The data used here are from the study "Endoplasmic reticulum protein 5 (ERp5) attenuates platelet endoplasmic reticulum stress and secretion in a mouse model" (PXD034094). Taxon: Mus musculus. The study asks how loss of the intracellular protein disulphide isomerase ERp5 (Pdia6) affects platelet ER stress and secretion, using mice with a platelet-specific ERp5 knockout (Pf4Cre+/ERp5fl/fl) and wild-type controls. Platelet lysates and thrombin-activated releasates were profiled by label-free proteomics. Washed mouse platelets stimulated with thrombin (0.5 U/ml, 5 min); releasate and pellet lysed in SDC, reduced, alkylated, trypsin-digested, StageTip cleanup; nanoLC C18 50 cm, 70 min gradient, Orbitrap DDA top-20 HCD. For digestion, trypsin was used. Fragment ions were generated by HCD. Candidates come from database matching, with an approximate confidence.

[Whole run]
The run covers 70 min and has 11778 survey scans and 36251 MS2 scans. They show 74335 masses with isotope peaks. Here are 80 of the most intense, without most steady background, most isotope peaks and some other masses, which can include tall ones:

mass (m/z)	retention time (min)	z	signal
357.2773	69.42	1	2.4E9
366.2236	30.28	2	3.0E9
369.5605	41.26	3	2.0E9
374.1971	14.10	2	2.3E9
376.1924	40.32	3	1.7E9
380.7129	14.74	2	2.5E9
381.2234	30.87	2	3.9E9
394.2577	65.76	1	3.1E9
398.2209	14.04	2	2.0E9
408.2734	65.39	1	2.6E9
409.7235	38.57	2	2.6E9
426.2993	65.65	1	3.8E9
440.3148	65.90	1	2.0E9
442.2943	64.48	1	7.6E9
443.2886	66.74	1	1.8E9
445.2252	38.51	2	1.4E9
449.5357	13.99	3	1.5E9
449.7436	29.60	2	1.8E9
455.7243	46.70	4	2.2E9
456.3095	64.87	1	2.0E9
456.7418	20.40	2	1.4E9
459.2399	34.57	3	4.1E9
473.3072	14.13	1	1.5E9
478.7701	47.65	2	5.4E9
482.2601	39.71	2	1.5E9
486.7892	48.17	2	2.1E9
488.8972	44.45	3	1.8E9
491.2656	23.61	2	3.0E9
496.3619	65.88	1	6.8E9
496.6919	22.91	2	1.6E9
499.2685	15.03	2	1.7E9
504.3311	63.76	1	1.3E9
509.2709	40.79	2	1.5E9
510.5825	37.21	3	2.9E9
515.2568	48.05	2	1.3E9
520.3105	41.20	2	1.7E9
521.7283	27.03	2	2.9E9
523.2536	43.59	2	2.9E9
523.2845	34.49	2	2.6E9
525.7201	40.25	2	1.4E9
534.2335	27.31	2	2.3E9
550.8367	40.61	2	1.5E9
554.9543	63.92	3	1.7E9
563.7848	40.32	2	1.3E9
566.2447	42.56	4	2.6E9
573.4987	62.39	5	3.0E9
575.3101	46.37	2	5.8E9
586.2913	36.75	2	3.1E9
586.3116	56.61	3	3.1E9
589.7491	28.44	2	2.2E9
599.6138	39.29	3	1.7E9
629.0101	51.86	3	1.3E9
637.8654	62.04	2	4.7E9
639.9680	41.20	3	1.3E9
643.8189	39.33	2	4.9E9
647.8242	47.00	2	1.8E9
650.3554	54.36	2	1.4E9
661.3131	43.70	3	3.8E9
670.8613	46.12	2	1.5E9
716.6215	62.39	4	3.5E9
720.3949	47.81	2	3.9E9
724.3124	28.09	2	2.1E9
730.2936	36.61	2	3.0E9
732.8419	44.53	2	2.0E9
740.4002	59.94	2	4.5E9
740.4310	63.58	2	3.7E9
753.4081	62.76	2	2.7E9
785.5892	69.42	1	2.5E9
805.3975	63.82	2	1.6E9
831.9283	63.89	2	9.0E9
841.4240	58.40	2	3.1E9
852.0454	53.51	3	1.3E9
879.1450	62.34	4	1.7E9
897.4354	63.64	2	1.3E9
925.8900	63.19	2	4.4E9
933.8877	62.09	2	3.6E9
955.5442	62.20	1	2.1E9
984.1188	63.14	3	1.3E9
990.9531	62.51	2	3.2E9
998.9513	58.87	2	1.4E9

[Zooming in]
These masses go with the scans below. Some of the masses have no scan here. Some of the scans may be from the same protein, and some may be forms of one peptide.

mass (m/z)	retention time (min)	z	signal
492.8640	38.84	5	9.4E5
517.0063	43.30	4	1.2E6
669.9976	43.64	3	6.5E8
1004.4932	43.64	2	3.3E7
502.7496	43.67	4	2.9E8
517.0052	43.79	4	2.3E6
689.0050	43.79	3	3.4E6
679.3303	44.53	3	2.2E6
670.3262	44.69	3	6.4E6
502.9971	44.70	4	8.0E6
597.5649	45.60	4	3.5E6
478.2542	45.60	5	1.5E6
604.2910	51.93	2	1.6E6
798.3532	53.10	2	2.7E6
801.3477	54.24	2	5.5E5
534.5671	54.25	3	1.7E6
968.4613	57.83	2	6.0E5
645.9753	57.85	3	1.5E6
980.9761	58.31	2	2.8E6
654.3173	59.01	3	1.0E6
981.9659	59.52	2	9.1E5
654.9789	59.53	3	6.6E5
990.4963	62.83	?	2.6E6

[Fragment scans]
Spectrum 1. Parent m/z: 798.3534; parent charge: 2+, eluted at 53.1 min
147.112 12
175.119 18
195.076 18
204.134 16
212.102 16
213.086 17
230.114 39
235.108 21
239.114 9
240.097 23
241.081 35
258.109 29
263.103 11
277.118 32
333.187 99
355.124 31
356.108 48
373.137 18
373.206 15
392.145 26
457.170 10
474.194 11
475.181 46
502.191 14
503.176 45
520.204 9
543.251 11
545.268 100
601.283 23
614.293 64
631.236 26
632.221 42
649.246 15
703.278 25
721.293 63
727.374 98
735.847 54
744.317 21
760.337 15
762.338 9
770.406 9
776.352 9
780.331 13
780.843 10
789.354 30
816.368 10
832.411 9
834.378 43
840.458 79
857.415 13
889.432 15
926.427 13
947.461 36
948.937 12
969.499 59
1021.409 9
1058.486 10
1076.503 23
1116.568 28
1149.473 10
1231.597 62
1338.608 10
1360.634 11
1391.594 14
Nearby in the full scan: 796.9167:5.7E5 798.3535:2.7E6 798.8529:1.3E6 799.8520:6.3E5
Assignments:
mz,ion
333.187,y3
721.293,y6
356.108,b3-NH3
503.176,b4-NH3
834.378,y7
632.221,b5-NH3
230.114,a2
947.461,y8
241.081,b2-NH3
277.118,internal-FE
355.124,b3-H2O
789.354,parent-H2O²⁺
258.109,b2
392.145,internal-EDF
631.236,b5-H2O
703.278,y6-H2O
1076.503,y9
240.097,b2-H2O
744.317,b6-H2O
235.108,internal-DF-CO
373.137,b3
175.119,y1
649.246,b5
502.191,b4-H2O
263.103,internal-DF
543.251,y5-H2O
816.368,y7-H2O
1058.486,y9-H2O
1338.608,y11
520.204,b4
762.338,b6
What it could be: {"QEDFELLC[Carbamidomethyl]P[Oxidation]DGTR": "moderate, 75%"}
Source protein: Serotransferrin (Tf, Q921I1), if the peptide is right

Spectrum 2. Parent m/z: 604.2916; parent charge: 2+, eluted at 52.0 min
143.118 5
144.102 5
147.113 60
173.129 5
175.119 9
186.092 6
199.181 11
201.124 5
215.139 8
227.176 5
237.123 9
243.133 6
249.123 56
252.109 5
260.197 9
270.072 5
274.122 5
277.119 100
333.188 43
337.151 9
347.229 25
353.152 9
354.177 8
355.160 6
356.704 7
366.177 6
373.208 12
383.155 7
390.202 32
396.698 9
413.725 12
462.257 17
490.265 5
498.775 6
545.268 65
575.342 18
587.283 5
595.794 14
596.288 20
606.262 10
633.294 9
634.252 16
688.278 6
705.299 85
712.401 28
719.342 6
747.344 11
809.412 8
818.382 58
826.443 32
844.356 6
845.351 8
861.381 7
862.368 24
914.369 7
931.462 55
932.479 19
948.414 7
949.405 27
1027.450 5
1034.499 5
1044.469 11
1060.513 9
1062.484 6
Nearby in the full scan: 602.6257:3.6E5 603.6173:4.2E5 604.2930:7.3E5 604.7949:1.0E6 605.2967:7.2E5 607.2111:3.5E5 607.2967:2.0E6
Assignments:
mz,ion
277.119,b2
705.299,y6
545.268,y5
818.382,y7
249.123,a2
931.462,y8
333.188,y3
390.202,b3
199.181,internal-LL-CO
353.152,y6²⁺
1060.513,y9
175.119,y1
215.139,internal-EL-CO
243.133,internal-EL
688.278,y6-NH3
227.176,internal-LL
274.122,internal-LC[Carbamidomethyl]
What it could be: {"FELLC[Carbamidomethyl]PDGTR": "very strong, 99%"}
Source protein: Serotransferrin (Tf, Q921I1)

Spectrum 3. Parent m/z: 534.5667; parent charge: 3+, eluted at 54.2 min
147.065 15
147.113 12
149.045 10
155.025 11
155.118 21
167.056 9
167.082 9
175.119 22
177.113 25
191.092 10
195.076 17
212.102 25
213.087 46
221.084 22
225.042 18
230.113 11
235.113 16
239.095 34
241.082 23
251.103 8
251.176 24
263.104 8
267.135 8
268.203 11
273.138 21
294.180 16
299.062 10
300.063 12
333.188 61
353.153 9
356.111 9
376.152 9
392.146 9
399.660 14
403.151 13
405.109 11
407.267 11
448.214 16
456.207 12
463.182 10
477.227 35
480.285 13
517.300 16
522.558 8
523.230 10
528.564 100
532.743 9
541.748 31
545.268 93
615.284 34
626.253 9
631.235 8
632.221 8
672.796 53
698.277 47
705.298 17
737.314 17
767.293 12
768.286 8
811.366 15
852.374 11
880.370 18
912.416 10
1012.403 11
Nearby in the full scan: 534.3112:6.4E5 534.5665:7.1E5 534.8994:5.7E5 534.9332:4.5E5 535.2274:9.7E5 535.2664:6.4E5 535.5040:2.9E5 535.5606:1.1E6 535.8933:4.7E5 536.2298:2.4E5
Against scan 2, the neutral mass is about 394.11 Da heavier. Recurring here: scan 2's y1, y3, y5, y6 and y6²⁺.
Assignments:
mz,ion
528.564,parent-H2O³⁺
545.268,y5
333.188,y3
672.796,y11²⁺
213.087,internal-PD
615.284,y10²⁺
541.748,y9²⁺
241.082,b2-NH3
175.119,y1
273.138,y5²⁺
880.370,b7-NH3
705.298,y6
737.314,y12²⁺
448.214,y4
767.293,b6-NH3
230.113,a2
532.743,y9-H2O²⁺
392.146,internal-EDF
353.153,y6²⁺
356.111,b3-NH3
263.104,internal-DF
What it could be: {"QEDFELLC[Carbamidomethyl]PDGTR + a sodium ion in place of a proton (+21.982 Da) (site open)": "strong, 90%"}
Source protein: Serotransferrin (Tf, Q921I1)

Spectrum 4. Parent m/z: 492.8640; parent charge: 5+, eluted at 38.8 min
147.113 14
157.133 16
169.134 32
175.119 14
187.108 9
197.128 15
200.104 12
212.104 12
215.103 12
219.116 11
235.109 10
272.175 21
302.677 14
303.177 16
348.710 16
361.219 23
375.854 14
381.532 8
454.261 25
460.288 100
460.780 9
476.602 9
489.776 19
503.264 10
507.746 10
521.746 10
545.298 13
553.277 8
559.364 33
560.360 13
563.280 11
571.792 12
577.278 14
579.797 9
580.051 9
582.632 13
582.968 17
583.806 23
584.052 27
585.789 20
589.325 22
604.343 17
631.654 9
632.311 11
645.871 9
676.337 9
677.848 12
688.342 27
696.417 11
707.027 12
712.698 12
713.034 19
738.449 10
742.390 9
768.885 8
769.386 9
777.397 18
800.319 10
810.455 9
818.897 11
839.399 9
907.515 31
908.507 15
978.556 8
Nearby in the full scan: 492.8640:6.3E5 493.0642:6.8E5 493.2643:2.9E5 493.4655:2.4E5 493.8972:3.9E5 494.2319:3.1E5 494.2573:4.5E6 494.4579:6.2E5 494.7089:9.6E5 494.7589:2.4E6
Assignments:
mz,ion
460.288,y4
559.364,y5
169.134,internal-PV-CO
907.515,y8
454.261,y8²⁺
361.219,y3
589.325,y11²⁺
585.789,b10²⁺
489.776,y9²⁺
713.034,y19³⁺+i
777.397,b14²⁺
582.968,y16³⁺+i
303.177,y8³⁺
348.710,y6²⁺
197.128,internal-PV
577.278,b10-NH3²⁺
175.119,y1
545.298,y10-NH3²⁺
582.632,y16³⁺
677.848,b12²⁺
200.104,internal-AQ
712.698,y19³⁺
212.104,internal-PN
696.417,y6
645.871,y12²⁺
769.386,b14-NH3²⁺+i
631.654,y17³⁺
187.108,internal-VS
810.455,y7
476.602,y13³⁺
768.885,b14-NH3²⁺
978.556,y9
What it could be: {"KPVKDFASC[Carbamidomethyl]HLAQAPNHVVVSR": "very strong, 99%"}
Source protein: Serotransferrin (Tf, Q921I1)

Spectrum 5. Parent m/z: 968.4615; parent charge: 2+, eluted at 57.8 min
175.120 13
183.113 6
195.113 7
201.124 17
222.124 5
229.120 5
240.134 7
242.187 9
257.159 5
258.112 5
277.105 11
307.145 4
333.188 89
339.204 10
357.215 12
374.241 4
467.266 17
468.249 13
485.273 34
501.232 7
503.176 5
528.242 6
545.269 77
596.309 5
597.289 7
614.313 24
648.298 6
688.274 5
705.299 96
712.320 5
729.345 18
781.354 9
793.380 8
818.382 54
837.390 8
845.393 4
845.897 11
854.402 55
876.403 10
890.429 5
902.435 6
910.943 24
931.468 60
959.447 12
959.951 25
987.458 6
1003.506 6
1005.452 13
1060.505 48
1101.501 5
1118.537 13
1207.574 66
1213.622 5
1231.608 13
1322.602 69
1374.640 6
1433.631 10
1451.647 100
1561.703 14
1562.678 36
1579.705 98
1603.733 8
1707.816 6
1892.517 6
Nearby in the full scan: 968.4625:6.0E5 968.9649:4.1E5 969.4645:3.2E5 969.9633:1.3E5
Relative to scan 2, the neutral mass is about 728.34 Da heavier. Recurring here: that scan's y1, y3, y5, y6, y7, y8 and y9. Moved by the same mass: that scan's b2 to 1005.452 (b8 here), b3 to 1118.537 (b9 here).
Assignments:
mz,ion
1451.647,y12
1579.705,y13
705.299,y6
333.188,y3
545.269,y5
1322.602,y11
1207.574,y10
931.468,y8
854.402,y14²⁺
818.382,y7
1060.505,y9
1562.678,y13-NH3
485.273,b4
959.951,parent-NH3²⁺
910.943,y15²⁺
614.313,b5
729.345,b6
467.266,b4-H2O
201.124,a2
1561.703,y13-H2O
468.249,b4-NH3
1005.452,b8
1118.537,b9
175.120,y1
1231.608,b10
357.215,b3
959.447,parent-H2O²⁺
845.897,y14-NH3²⁺
876.403,b7
339.204,b3-H2O
1433.631,y12-H2O
781.354,y13-H2O²⁺
242.187,internal-LK
1603.733,b13
501.232,internal-KQED
597.289,b5-NH3
1707.816,y14
1374.640,b11-NH3
528.242,y5-NH3
902.435,y15-NH3²⁺
1213.622,b10-H2O
1101.501,b9-NH3
688.274,y6-NH3
596.309,b5-H2O
257.159,internal-KQ
712.320,b6-NH3
229.120,b2
845.393,y14-H2O²⁺
What it could be: {"N[Deamidated]LKQEDFELLC[Carbamidomethyl]PDGTR": "very strong, 99%"}
Source protein: Serotransferrin (Tf, Q921I1)

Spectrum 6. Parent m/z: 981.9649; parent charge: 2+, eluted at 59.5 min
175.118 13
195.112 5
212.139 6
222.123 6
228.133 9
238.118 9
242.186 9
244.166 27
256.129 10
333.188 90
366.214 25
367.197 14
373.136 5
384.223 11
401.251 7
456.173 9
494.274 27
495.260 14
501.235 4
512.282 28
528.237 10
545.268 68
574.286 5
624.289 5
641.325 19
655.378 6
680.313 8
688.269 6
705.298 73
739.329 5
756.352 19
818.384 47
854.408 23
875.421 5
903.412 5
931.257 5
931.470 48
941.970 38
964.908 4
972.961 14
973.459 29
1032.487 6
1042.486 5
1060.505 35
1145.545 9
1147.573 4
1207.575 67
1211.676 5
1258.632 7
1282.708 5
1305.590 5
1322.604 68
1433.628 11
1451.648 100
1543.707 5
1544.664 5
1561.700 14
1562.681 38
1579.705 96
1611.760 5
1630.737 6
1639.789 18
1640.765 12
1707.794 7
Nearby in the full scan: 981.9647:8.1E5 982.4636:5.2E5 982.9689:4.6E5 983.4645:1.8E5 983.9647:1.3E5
Compared with scan 5, the neutral mass is about 27.01 Da heavier. Shared peaks include that scan's y8, y9, y10, y11, y12, y13, y14 and y14²⁺. Moved by the same mass: that scan's b2 to 256.129, b3 to 384.223, b4 to 512.282, b5 to 641.325, b6 to 756.352.
Assignments:
mz,ion
1451.648,y12
1579.705,y13
333.188,y3
705.298,y6
1322.604,y11
545.268,y5
1207.575,y10
931.470,y8
818.384,y7
1562.681,y13-NH3
1060.505,y9
973.459,parent-NH3²⁺
512.282,b4
494.274,b4-H2O
366.214,b3-H2O
854.408,y14²⁺
756.352,b6
641.325,b5
1561.700,y13-H2O
972.961,parent-H2O²⁺
495.260,b4-NH3
367.197,b3-NH3
175.118,y1
384.223,b3
1433.628,y12-H2O
256.129,b2
528.237,y5-NH3
228.133,a2
242.186,internal-LK
1145.545,b9
238.118,b2-H2O
1258.632,b10
1707.794,y14
688.269,y6-NH3
1630.737,b13
373.136,internal-QED
903.412,b7
739.329,b6-NH3
875.421,a7
1305.590,y11-NH3
What it could be: {"[Formyl]-NLKQEDFELLC[Carbamidomethyl]PDGTR": "strong, 85%"}
Source protein: Serotransferrin (Tf, Q921I1)

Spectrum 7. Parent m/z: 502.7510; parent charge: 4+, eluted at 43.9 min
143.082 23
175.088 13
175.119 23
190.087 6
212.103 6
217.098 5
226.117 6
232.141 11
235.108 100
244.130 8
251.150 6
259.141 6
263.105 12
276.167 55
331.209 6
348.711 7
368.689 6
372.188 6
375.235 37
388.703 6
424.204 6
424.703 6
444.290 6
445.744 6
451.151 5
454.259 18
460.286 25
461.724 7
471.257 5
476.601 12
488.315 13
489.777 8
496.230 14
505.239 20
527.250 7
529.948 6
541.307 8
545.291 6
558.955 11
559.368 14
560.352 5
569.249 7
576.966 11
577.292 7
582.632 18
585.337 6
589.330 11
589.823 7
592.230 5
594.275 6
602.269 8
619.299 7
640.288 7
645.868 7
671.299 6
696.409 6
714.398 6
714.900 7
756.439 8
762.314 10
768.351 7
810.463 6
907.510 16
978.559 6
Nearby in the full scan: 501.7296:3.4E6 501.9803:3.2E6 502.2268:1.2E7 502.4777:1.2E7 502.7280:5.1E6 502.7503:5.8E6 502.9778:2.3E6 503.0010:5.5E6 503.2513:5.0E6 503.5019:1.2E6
Against scan 4, the neutral mass is about 452.31 Da lighter. The peaks in common include that scan's y8, y8²⁺, y9, y9²⁺, y11²⁺, y12²⁺, y13³⁺ and y16³⁺.
Assignments:
mz,ion
235.108,a2
460.286,y4
175.119,y1
454.259,y8²⁺
582.632,y16³⁺
907.510,y8
476.601,y13³⁺
263.105,b2
558.955,y15³⁺
589.330,y11²⁺
489.777,y9²⁺
645.868,y12²⁺
348.711,y6²⁺
714.900,y13²⁺+i
529.948,y14³⁺
545.291,y10-NH3²⁺
810.463,y7
714.398,y13²⁺
978.559,y9
445.744,y8-NH3²⁺
212.103,internal-PN
251.150,internal-HL
696.409,y6
What it could be: {"DFASC[Carbamidomethyl]HLAQAPNHVVVSR": "very strong, 99%"}
Source protein: Serotransferrin (Tf, Q921I1)

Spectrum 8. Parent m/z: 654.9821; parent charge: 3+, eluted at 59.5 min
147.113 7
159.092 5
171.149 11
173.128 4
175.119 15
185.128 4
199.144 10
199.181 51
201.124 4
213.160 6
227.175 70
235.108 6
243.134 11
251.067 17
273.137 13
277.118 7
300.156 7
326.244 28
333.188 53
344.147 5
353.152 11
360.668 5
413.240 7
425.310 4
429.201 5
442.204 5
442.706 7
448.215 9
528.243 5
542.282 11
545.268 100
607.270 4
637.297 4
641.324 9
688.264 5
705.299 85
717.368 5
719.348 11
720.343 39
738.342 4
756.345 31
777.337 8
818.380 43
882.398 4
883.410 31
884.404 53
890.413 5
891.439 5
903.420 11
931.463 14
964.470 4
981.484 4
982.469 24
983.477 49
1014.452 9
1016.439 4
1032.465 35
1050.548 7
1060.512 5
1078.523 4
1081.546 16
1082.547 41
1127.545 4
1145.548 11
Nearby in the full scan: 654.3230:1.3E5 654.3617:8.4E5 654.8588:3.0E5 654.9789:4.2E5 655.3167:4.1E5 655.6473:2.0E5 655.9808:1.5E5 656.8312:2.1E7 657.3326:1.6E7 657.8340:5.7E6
The same neutral mass as scan 6, in a different charge state and at about the same time. Shared peaks include that scan's b9, y1, y3, y5, y6, y7, y8 and y9.
Assignments:
mz,ion
545.268,y5
705.299,y6
227.175,internal-LL
333.188,y3
199.181,internal-LL-CO
818.380,y7
1032.465,b8
756.345,b6
175.119,y1
931.463,y8
273.137,y5²⁺
1145.548,b9
903.420,b7
353.152,y6²⁺
243.134,internal-EL
448.215,y4
1014.452,b8-H2O
641.324,b5
277.118,internal-FE
344.147,y6-H2O²⁺
528.243,y5-NH3
1060.512,y9
1127.545,b9-H2O
738.342,b6-H2O
What it could be: {"[Formyl]-NLKQEDFELLC[Carbamidomethyl]PDGTR": "strong, 85%"}
Source protein: Serotransferrin (Tf, Q921I1)

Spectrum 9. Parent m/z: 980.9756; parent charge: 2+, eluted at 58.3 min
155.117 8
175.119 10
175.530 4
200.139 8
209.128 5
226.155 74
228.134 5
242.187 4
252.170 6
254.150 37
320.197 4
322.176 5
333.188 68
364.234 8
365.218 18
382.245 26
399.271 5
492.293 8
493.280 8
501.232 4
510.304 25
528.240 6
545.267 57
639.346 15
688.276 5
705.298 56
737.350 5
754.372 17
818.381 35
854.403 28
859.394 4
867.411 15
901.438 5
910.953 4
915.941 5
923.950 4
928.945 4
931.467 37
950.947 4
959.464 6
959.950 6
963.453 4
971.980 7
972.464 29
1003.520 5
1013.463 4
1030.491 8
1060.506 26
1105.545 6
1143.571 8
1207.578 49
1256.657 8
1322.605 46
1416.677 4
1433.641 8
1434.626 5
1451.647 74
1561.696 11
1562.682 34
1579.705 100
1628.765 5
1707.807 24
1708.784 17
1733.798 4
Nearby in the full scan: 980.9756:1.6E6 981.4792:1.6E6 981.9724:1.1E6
Against scan 6, this peptide measures about 1.98 Da lighter. Shared peaks include scan 6's y8, y9, y10, y11, y12, y13, y14 and y14²⁺. Shifted by that mass: scan 6's b2 to 254.150, b3 to 382.245, b4 to 510.304, b5 to 639.346, b6 to 754.372.
Assignments:
mz,ion
1579.705,y13
226.155,a2
1451.647,y12
333.188,y3
545.267,y5
705.298,y6
1207.578,y10
1322.605,y11
931.467,y8
254.150,b2
818.381,y7
1562.682,y13-NH3
972.464,parent-NH3²⁺
854.403,y14²⁺
1060.506,y9
382.245,b3
510.304,b4
1707.807,y14
365.218,b3-NH3
754.372,b6
639.346,b5
1561.696,y13-H2O
175.119,y1
1433.641,y12-H2O
492.293,b4-H2O
1030.491,b8
1143.571,b9
493.280,b4-NH3
1256.657,b10
364.234,b3-H2O
528.240,y5-NH3
688.276,y6-NH3
1628.765,b13
901.438,b7
1434.626,y12-NH3
737.350,b6-NH3
1013.463,b8-NH3
1416.677,b11
501.232,internal-KQED
910.953,y15²⁺
242.187,internal-LK
What it could be: {"[Delta:H(2)C(2)]-NLKQEDFELLC[Carbamidomethyl]PDGTR": "moderate, 80%"}
Source protein: Serotransferrin (Tf, Q921I1), if the peptide is right

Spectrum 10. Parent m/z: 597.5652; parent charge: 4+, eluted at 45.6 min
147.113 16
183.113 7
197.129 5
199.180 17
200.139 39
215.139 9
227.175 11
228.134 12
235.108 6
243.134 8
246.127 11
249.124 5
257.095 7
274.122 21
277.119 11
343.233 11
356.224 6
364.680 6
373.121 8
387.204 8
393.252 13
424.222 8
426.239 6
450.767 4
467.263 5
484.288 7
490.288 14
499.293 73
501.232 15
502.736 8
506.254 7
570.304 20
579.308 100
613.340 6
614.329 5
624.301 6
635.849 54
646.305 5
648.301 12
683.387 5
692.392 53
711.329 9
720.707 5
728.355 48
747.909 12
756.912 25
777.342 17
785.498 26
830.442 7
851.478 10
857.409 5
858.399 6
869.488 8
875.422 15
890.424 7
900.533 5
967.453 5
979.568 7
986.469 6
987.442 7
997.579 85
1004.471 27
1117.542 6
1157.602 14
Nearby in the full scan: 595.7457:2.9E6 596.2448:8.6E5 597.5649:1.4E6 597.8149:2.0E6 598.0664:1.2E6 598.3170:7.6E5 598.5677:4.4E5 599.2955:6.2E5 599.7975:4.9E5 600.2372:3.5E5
Assignments:
mz,ion
579.308,y10²⁺
997.579,y9
499.293,y9²⁺
635.849,y11²⁺
692.392,y12²⁺
728.355,b6
200.139,a2
1004.471,b8
785.498,y7
756.912,y13²⁺
274.122,internal-LC[Carbamidomethyl]
570.304,y10-H2O²⁺
199.180,internal-LL-CO
147.113,y1
875.422,b7
501.232,internal-KQED
1157.602,y10
490.288,y9-H2O²⁺
393.252,y7²⁺
228.134,b2
747.909,y13-H2O²⁺
227.175,internal-LL
343.233,y3
246.127,internal-LC[Carbamidomethyl]-CO
277.119,internal-FE
711.329,b6-NH3
215.139,internal-EL-CO
387.204,internal-LLC[Carbamidomethyl]
502.736,b8²⁺
243.134,internal-EL
987.442,b8-NH3
979.568,y9-H2O
484.288,b4
830.442,y14²⁺
858.399,b7-NH3
356.224,b3
1117.542,b9
364.680,b6²⁺
900.533,y8
197.129,internal-PV
467.263,b4-NH3
720.707,y18³⁺
249.124,internal-FE-CO
683.387,y12-H2O²⁺
857.409,b7-H2O
450.767,y8²⁺
What it could be: {"NLKQEDFELLC[Carbamidomethyl]PDGTRKPVK": "very strong, 99%"}
Source protein: Serotransferrin (Tf, Q921I1)

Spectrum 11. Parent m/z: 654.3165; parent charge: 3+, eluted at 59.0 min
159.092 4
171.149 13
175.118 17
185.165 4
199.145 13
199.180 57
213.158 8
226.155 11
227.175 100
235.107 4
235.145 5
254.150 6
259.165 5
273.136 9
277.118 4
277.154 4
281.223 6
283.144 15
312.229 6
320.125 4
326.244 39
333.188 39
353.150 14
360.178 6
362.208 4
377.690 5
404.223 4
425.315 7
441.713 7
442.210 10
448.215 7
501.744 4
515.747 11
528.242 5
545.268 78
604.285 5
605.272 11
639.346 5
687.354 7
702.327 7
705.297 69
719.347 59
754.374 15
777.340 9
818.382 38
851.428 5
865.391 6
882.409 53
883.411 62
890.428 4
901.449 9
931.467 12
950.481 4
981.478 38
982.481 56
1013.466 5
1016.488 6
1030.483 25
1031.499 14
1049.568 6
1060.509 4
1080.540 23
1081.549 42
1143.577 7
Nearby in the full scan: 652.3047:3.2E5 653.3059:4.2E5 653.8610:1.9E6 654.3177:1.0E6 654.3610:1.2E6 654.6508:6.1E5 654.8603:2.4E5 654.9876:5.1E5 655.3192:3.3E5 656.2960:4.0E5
Relative to scan 6, the neutral mass is about 1.99 Da lighter. Shared peaks include that scan's y1, y3, y5, y6, y7, y8 and y9. Shifted by that mass: scan 6's b5 to 639.346, b6 to 754.374, b9 to 1143.577.
Assignments:
mz,ion
545.268,y5
705.297,y6
333.188,y3
818.382,y7
1030.483,b8
175.118,y1
754.374,b6
353.150,y6²⁺
931.467,y8
226.155,a2
515.747,b8²⁺
273.136,y5²⁺
901.449,b7
448.215,y4
1143.577,b9
254.150,b2
528.242,y5-NH3
377.690,b6²⁺
1013.466,b8-NH3
639.346,b5
1060.509,y9
What it could be: {"[Delta:H(2)C(2)]-NLKQEDFELLC[Carbamidomethyl]PDGTR": "moderate, 80%"}
Source protein: Serotransferrin (Tf, Q921I1), if the peptide is right

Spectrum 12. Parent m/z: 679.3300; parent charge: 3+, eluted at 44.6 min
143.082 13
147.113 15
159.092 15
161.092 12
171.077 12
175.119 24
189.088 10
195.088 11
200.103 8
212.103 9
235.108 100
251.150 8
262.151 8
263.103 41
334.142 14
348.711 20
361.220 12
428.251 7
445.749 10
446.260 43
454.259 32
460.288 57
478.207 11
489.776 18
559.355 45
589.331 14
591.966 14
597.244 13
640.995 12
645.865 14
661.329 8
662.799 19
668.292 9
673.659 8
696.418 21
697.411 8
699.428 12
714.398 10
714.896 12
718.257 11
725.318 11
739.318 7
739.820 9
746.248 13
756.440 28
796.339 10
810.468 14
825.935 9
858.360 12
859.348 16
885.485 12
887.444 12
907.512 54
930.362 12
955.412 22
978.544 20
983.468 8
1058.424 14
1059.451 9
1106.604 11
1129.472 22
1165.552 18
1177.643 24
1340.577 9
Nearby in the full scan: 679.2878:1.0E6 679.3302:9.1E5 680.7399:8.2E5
Relative to scan 7, this peptide measures about 27.99 Da heavier. The peaks in common include scan 7's y6²⁺, y8, y8²⁺, y9, y9²⁺, y11²⁺, y12²⁺ and y13²⁺. Shifted by that mass, divided by the ion's charge: that scan's y16³⁺ to 591.966.
Assignments:
mz,ion
235.108,a2
460.288,y4
907.512,y8
559.355,y5
263.103,b2
454.259,y8²⁺
1177.643,y11
175.119,y1
1129.472,b10
696.418,y6
978.544,y9
348.711,y6²⁺
489.776,y9²⁺
859.348,b7
589.331,y11²⁺
334.142,b3
591.966,y16³⁺
1058.424,b9
645.865,y12²⁺
746.248,b6
887.444,y16²⁺
714.896,y13²⁺+i
361.220,y3
1106.604,y10
718.257,a6
445.749,y8-NH3²⁺
714.398,y13²⁺
212.103,internal-PN
739.820,b13²⁺+i
1340.577,b12
673.659,parent-NH3³⁺
262.151,y2
251.150,internal-HL
200.103,internal-AQ
739.318,b13²⁺
What it could be: {"DFAS[Formyl]C[Carbamidomethyl]HLAQAPNHVVVSR": "strong, 90%"}
Source protein: Serotransferrin (Tf, Q921I1)

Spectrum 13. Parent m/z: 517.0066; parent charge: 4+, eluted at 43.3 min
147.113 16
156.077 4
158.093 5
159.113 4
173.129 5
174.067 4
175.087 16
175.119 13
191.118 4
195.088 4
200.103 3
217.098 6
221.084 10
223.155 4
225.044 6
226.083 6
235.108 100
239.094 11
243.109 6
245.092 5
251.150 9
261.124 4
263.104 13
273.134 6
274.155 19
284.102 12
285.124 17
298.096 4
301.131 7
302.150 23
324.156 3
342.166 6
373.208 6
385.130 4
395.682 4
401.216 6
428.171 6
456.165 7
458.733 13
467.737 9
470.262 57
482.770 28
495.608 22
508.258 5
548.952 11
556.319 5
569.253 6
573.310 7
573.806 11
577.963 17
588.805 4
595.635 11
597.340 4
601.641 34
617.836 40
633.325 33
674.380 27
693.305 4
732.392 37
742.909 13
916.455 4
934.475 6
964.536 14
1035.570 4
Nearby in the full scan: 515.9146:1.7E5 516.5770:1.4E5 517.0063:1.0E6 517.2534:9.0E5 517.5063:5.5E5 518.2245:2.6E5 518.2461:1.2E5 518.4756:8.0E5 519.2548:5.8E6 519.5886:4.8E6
Compared with scan 7, this peptide measures about 57.02 Da heavier. The peaks in common include scan 7's b2 and y1. Moved by the same mass, divided by the ion's charge: scan 7's y8 to 964.536, y8²⁺ to 482.770, y9 to 1035.570, y11²⁺ to 617.836, y12²⁺ to 674.380.
Assignments:
mz,ion
235.108,a2
617.836,y11²⁺
601.641,y16³⁺
482.770,y8²⁺
674.380,y12²⁺
495.608,y13³⁺
577.963,y15³⁺
964.536,y8
175.119,y1
742.909,y13²⁺
263.104,b2
573.806,y10-NH3²⁺
548.952,y14³⁺
251.150,internal-HL
456.165,internal-ASC[Carbamidomethyl]H
573.310,y10-H2O²⁺
158.093,y1-NH3
245.092,b2-H2O
385.130,internal-SC[Carbamidomethyl]H
223.155,internal-HL-CO
1035.570,y9
298.096,internal-C[Carbamidomethyl]H
200.103,internal-AQ
What it could be: {"DFASC[Carbamidomethyl]HLAQAPNH[Carbamidomethyl]VVVSR": "weak, 55%"}
Source protein: Serotransferrin (Tf, Q921I1), if the peptide is right

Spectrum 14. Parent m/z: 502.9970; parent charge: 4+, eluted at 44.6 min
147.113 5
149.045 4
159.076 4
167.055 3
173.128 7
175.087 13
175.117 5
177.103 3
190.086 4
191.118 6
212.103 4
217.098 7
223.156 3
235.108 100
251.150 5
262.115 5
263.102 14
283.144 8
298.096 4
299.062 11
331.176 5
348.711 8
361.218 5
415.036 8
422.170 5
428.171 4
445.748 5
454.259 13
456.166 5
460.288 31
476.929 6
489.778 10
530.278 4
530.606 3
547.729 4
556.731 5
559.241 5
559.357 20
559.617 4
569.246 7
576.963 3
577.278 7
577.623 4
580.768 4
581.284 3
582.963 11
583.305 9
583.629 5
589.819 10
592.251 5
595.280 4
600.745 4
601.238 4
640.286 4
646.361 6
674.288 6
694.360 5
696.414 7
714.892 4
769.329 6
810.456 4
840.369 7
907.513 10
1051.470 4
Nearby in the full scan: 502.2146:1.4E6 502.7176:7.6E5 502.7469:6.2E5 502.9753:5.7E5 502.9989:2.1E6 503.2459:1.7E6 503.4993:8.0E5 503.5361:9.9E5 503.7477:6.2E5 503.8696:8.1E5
Relative to scan 7, this peptide measures about 0.98 Da heavier. The peaks in common include that scan's y1, y4, y6, y6²⁺, y7, y8, y8²⁺ and y9²⁺. Shifted by that mass, divided by the ion's charge: that scan's y11²⁺ to 589.819, y12²⁺ to 646.361, y13²⁺ to 714.892, y13³⁺ to 476.929, y14³⁺ to 530.278.
Assignments:
mz,ion
235.108,a2
460.288,y4
559.357,y5
263.102,b2
454.259,y8²⁺
582.963,y16³⁺
907.513,y8
589.819,y11²⁺
489.778,y9²⁺
348.711,y6²⁺
696.414,y6
646.361,y12²⁺
476.929,y13³⁺
456.166,internal-ASC[Carbamidomethyl]H
175.117,y1
361.218,y3
445.748,y8-NH3²⁺
251.150,internal-HL
298.096,internal-C[Carbamidomethyl]H
810.456,y7
159.076,internal-AS
530.278,y14³⁺
714.892,y13²⁺
212.103,internal-PN
223.156,internal-HL-CO
What it could be: {"DFASC[Carbamidomethyl]HLAQ[Deamidated]APNHVVVSR": "very strong, 98%"}
Source protein: Serotransferrin (Tf, Q921I1)

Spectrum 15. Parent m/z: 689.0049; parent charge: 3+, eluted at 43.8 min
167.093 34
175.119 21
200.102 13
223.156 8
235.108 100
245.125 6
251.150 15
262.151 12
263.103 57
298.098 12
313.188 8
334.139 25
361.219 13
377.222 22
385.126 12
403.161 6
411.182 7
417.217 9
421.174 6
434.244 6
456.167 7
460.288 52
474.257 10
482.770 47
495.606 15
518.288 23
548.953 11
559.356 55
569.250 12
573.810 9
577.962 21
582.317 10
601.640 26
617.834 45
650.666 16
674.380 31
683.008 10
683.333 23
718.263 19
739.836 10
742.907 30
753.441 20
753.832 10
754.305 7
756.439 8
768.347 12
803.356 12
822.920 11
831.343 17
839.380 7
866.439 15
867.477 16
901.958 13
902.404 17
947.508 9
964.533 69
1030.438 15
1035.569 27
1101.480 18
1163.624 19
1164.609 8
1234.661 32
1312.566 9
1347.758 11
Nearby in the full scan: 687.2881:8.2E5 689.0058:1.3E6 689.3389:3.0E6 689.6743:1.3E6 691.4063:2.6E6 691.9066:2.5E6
Relative to scan 7, the neutral mass is about 57.02 Da heavier. Recurring here: that scan's b2, y1 and y4. Moved by the same mass, divided by the ion's charge: that scan's y6 to 753.441, y6²⁺ to 377.222, y7 to 867.477, y8 to 964.533, y8²⁺ to 482.770.
Assignments:
mz,ion
235.108,a2
964.533,y8
263.103,b2
559.356,y5
460.288,y4
482.770,y8²⁺
617.834,y11²⁺
1234.661,y11
674.380,y12²⁺
742.907,y13²⁺
1035.569,y9
601.640,y16³⁺
334.139,b3
683.333,parent-NH3³⁺
518.288,y9²⁺
377.222,y6²⁺
175.119,y1
577.962,y15³⁺
753.441,y6
1163.624,y10
718.263,b6
1101.480,b10
831.343,b7
867.477,y7
650.666,y17³⁺
866.439,y15²⁺
1030.438,b9
251.150,internal-HL
361.219,y3
200.102,internal-AQ
901.958,y16²⁺
385.126,internal-SC[Carbamidomethyl]H
262.151,y2
803.356,b14²⁺
298.098,internal-C[Carbamidomethyl]H
1347.758,y12
822.920,y14²⁺
753.832,b13²⁺
683.008,parent-H2O³⁺
474.257,y8-NH3²⁺
582.317,y10²⁺
573.810,y10-NH3²⁺
947.508,y8-NH3
1312.566,b12
223.156,internal-HL-CO
313.188,internal-LAQ
456.167,internal-ASC[Carbamidomethyl]H
411.182,internal-C[Carbamidomethyl]HL
434.244,y7²⁺
245.125,y2-NH3
421.174,b4
403.161,b4-H2O
What it could be: {"DFASC[Carbamidomethyl]HLAQAPNH[Carbamidomethyl]VVVSR": "strong, 90%"}
Source protein: Serotransferrin (Tf, Q921I1)

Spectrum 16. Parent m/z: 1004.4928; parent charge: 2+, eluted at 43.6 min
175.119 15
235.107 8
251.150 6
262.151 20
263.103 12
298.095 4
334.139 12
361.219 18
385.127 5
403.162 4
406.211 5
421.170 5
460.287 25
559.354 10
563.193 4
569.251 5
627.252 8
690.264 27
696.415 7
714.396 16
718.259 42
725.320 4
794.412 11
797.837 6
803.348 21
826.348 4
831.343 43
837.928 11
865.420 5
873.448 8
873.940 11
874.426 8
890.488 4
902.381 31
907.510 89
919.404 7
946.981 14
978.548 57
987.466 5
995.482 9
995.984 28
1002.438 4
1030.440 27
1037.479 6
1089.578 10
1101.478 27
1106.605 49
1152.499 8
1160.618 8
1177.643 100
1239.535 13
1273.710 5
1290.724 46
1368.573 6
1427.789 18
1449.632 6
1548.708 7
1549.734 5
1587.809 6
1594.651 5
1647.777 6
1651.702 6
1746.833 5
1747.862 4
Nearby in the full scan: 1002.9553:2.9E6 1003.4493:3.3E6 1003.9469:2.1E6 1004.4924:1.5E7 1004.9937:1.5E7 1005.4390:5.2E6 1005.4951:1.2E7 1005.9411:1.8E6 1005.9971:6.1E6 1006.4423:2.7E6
The same neutral mass as scan 7, at another charge and at about the same time. The peaks in common include scan 7's b2, y1, y4, y6, y8, y9 and y13²⁺.
Assignments:
mz,ion
1177.643,y11
907.510,y8
978.548,y9
1106.605,y10
1290.724,y12
831.343,b7
718.259,b6
902.381,b8
995.984,parent-NH3²⁺
1101.478,b10
1030.440,b9
690.264,a6
460.287,y4
803.348,a7
262.151,y2
361.219,y3
1427.789,y13
714.396,y13²⁺
175.119,y1
946.981,y17²⁺
263.103,b2
334.139,b3
837.928,y15²⁺
794.412,y14²⁺
559.354,y5
1089.578,y10-NH3
995.482,parent-H2O²⁺
235.107,a2
1160.618,y11-NH3
873.448,y16²⁺
1548.708,b14
696.415,y6
1587.809,y14
1449.632,b13
251.150,internal-HL
1647.777,b15
421.170,b4
385.127,internal-SC[Carbamidomethyl]H
1746.833,b16
1273.710,y12-NH3
890.488,y8-NH3
563.193,b5-H2O
298.095,internal-C[Carbamidomethyl]H
725.320,b13²⁺
403.162,b4-H2O
What it could be: {"DFASC[Carbamidomethyl]HLAQAPNHVVVSR": "very strong, 99%"}
Source protein: Serotransferrin (Tf, Q921I1)

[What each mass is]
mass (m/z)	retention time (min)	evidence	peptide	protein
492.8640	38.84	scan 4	KPVKDFASC[Carbamidomethyl]HLAQAPNHVVVSR	Tf
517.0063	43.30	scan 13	DFASC[Carbamidomethyl]HLAQAPNH[Carbamidomethyl]VVVSR (uncertain)	Tf, if the peptide is right
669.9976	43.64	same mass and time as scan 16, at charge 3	DFASC[Carbamidomethyl]HLAQAPNHVVVSR	Tf
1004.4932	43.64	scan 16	DFASC[Carbamidomethyl]HLAQAPNHVVVSR	Tf
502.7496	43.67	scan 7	DFASC[Carbamidomethyl]HLAQAPNHVVVSR	Tf
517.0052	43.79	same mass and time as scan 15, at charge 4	DFASC[Carbamidomethyl]HLAQAPNH[Carbamidomethyl]VVVSR	Tf
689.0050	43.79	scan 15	DFASC[Carbamidomethyl]HLAQAPNH[Carbamidomethyl]VVVSR	Tf
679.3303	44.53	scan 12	DFAS[Formyl]C[Carbamidomethyl]HLAQAPNHVVVSR	Tf
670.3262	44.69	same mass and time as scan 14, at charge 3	DFASC[Carbamidomethyl]HLAQ[Deamidated]APNHVVVSR	Tf
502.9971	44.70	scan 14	DFASC[Carbamidomethyl]HLAQ[Deamidated]APNHVVVSR	Tf
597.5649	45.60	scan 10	NLKQEDFELLC[Carbamidomethyl]PDGTRKPVK	Tf
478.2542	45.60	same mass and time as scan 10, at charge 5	NLKQEDFELLC[Carbamidomethyl]PDGTRKPVK	Tf
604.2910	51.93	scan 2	FELLC[Carbamidomethyl]PDGTR	Tf
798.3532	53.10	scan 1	QEDFELLC[Carbamidomethyl]P[Oxidation]DGTR (uncertain)	Tf, if the peptide is right
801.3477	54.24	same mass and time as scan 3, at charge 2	QEDFELLC[Carbamidomethyl]PDGTR plus a sodium ion in place of a proton (+21.982 Da), site not determined	Tf
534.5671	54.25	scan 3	QEDFELLC[Carbamidomethyl]PDGTR, carrying a sodium ion in place of a proton (+21.982 Da) at an undetermined site	Tf
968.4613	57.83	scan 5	N[Deamidated]LKQEDFELLC[Carbamidomethyl]PDGTR	Tf
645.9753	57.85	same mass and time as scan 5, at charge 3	N[Deamidated]LKQEDFELLC[Carbamidomethyl]PDGTR	Tf
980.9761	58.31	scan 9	[Delta:H(2)C(2)]-NLKQEDFELLC[Carbamidomethyl]PDGTR (uncertain)	Tf, if the peptide is right
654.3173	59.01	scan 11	[Delta:H(2)C(2)]-NLKQEDFELLC[Carbamidomethyl]PDGTR (uncertain)	Tf, if the peptide is right
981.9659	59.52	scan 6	[Formyl]-NLKQEDFELLC[Carbamidomethyl]PDGTR	Tf
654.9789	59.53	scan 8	[Formyl]-NLKQEDFELLC[Carbamidomethyl]PDGTR	Tf
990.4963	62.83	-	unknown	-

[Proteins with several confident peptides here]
- Scans 2, 3, 4, 5, 6, 7, 8, 10, 12, 14, 15 and 16: 6 peptides of Serotransferrin (Tf, Q921I1). These scans cover residues 573-610 of its 697 residues. Scans 1, 9, 11 and 13 may belong here too.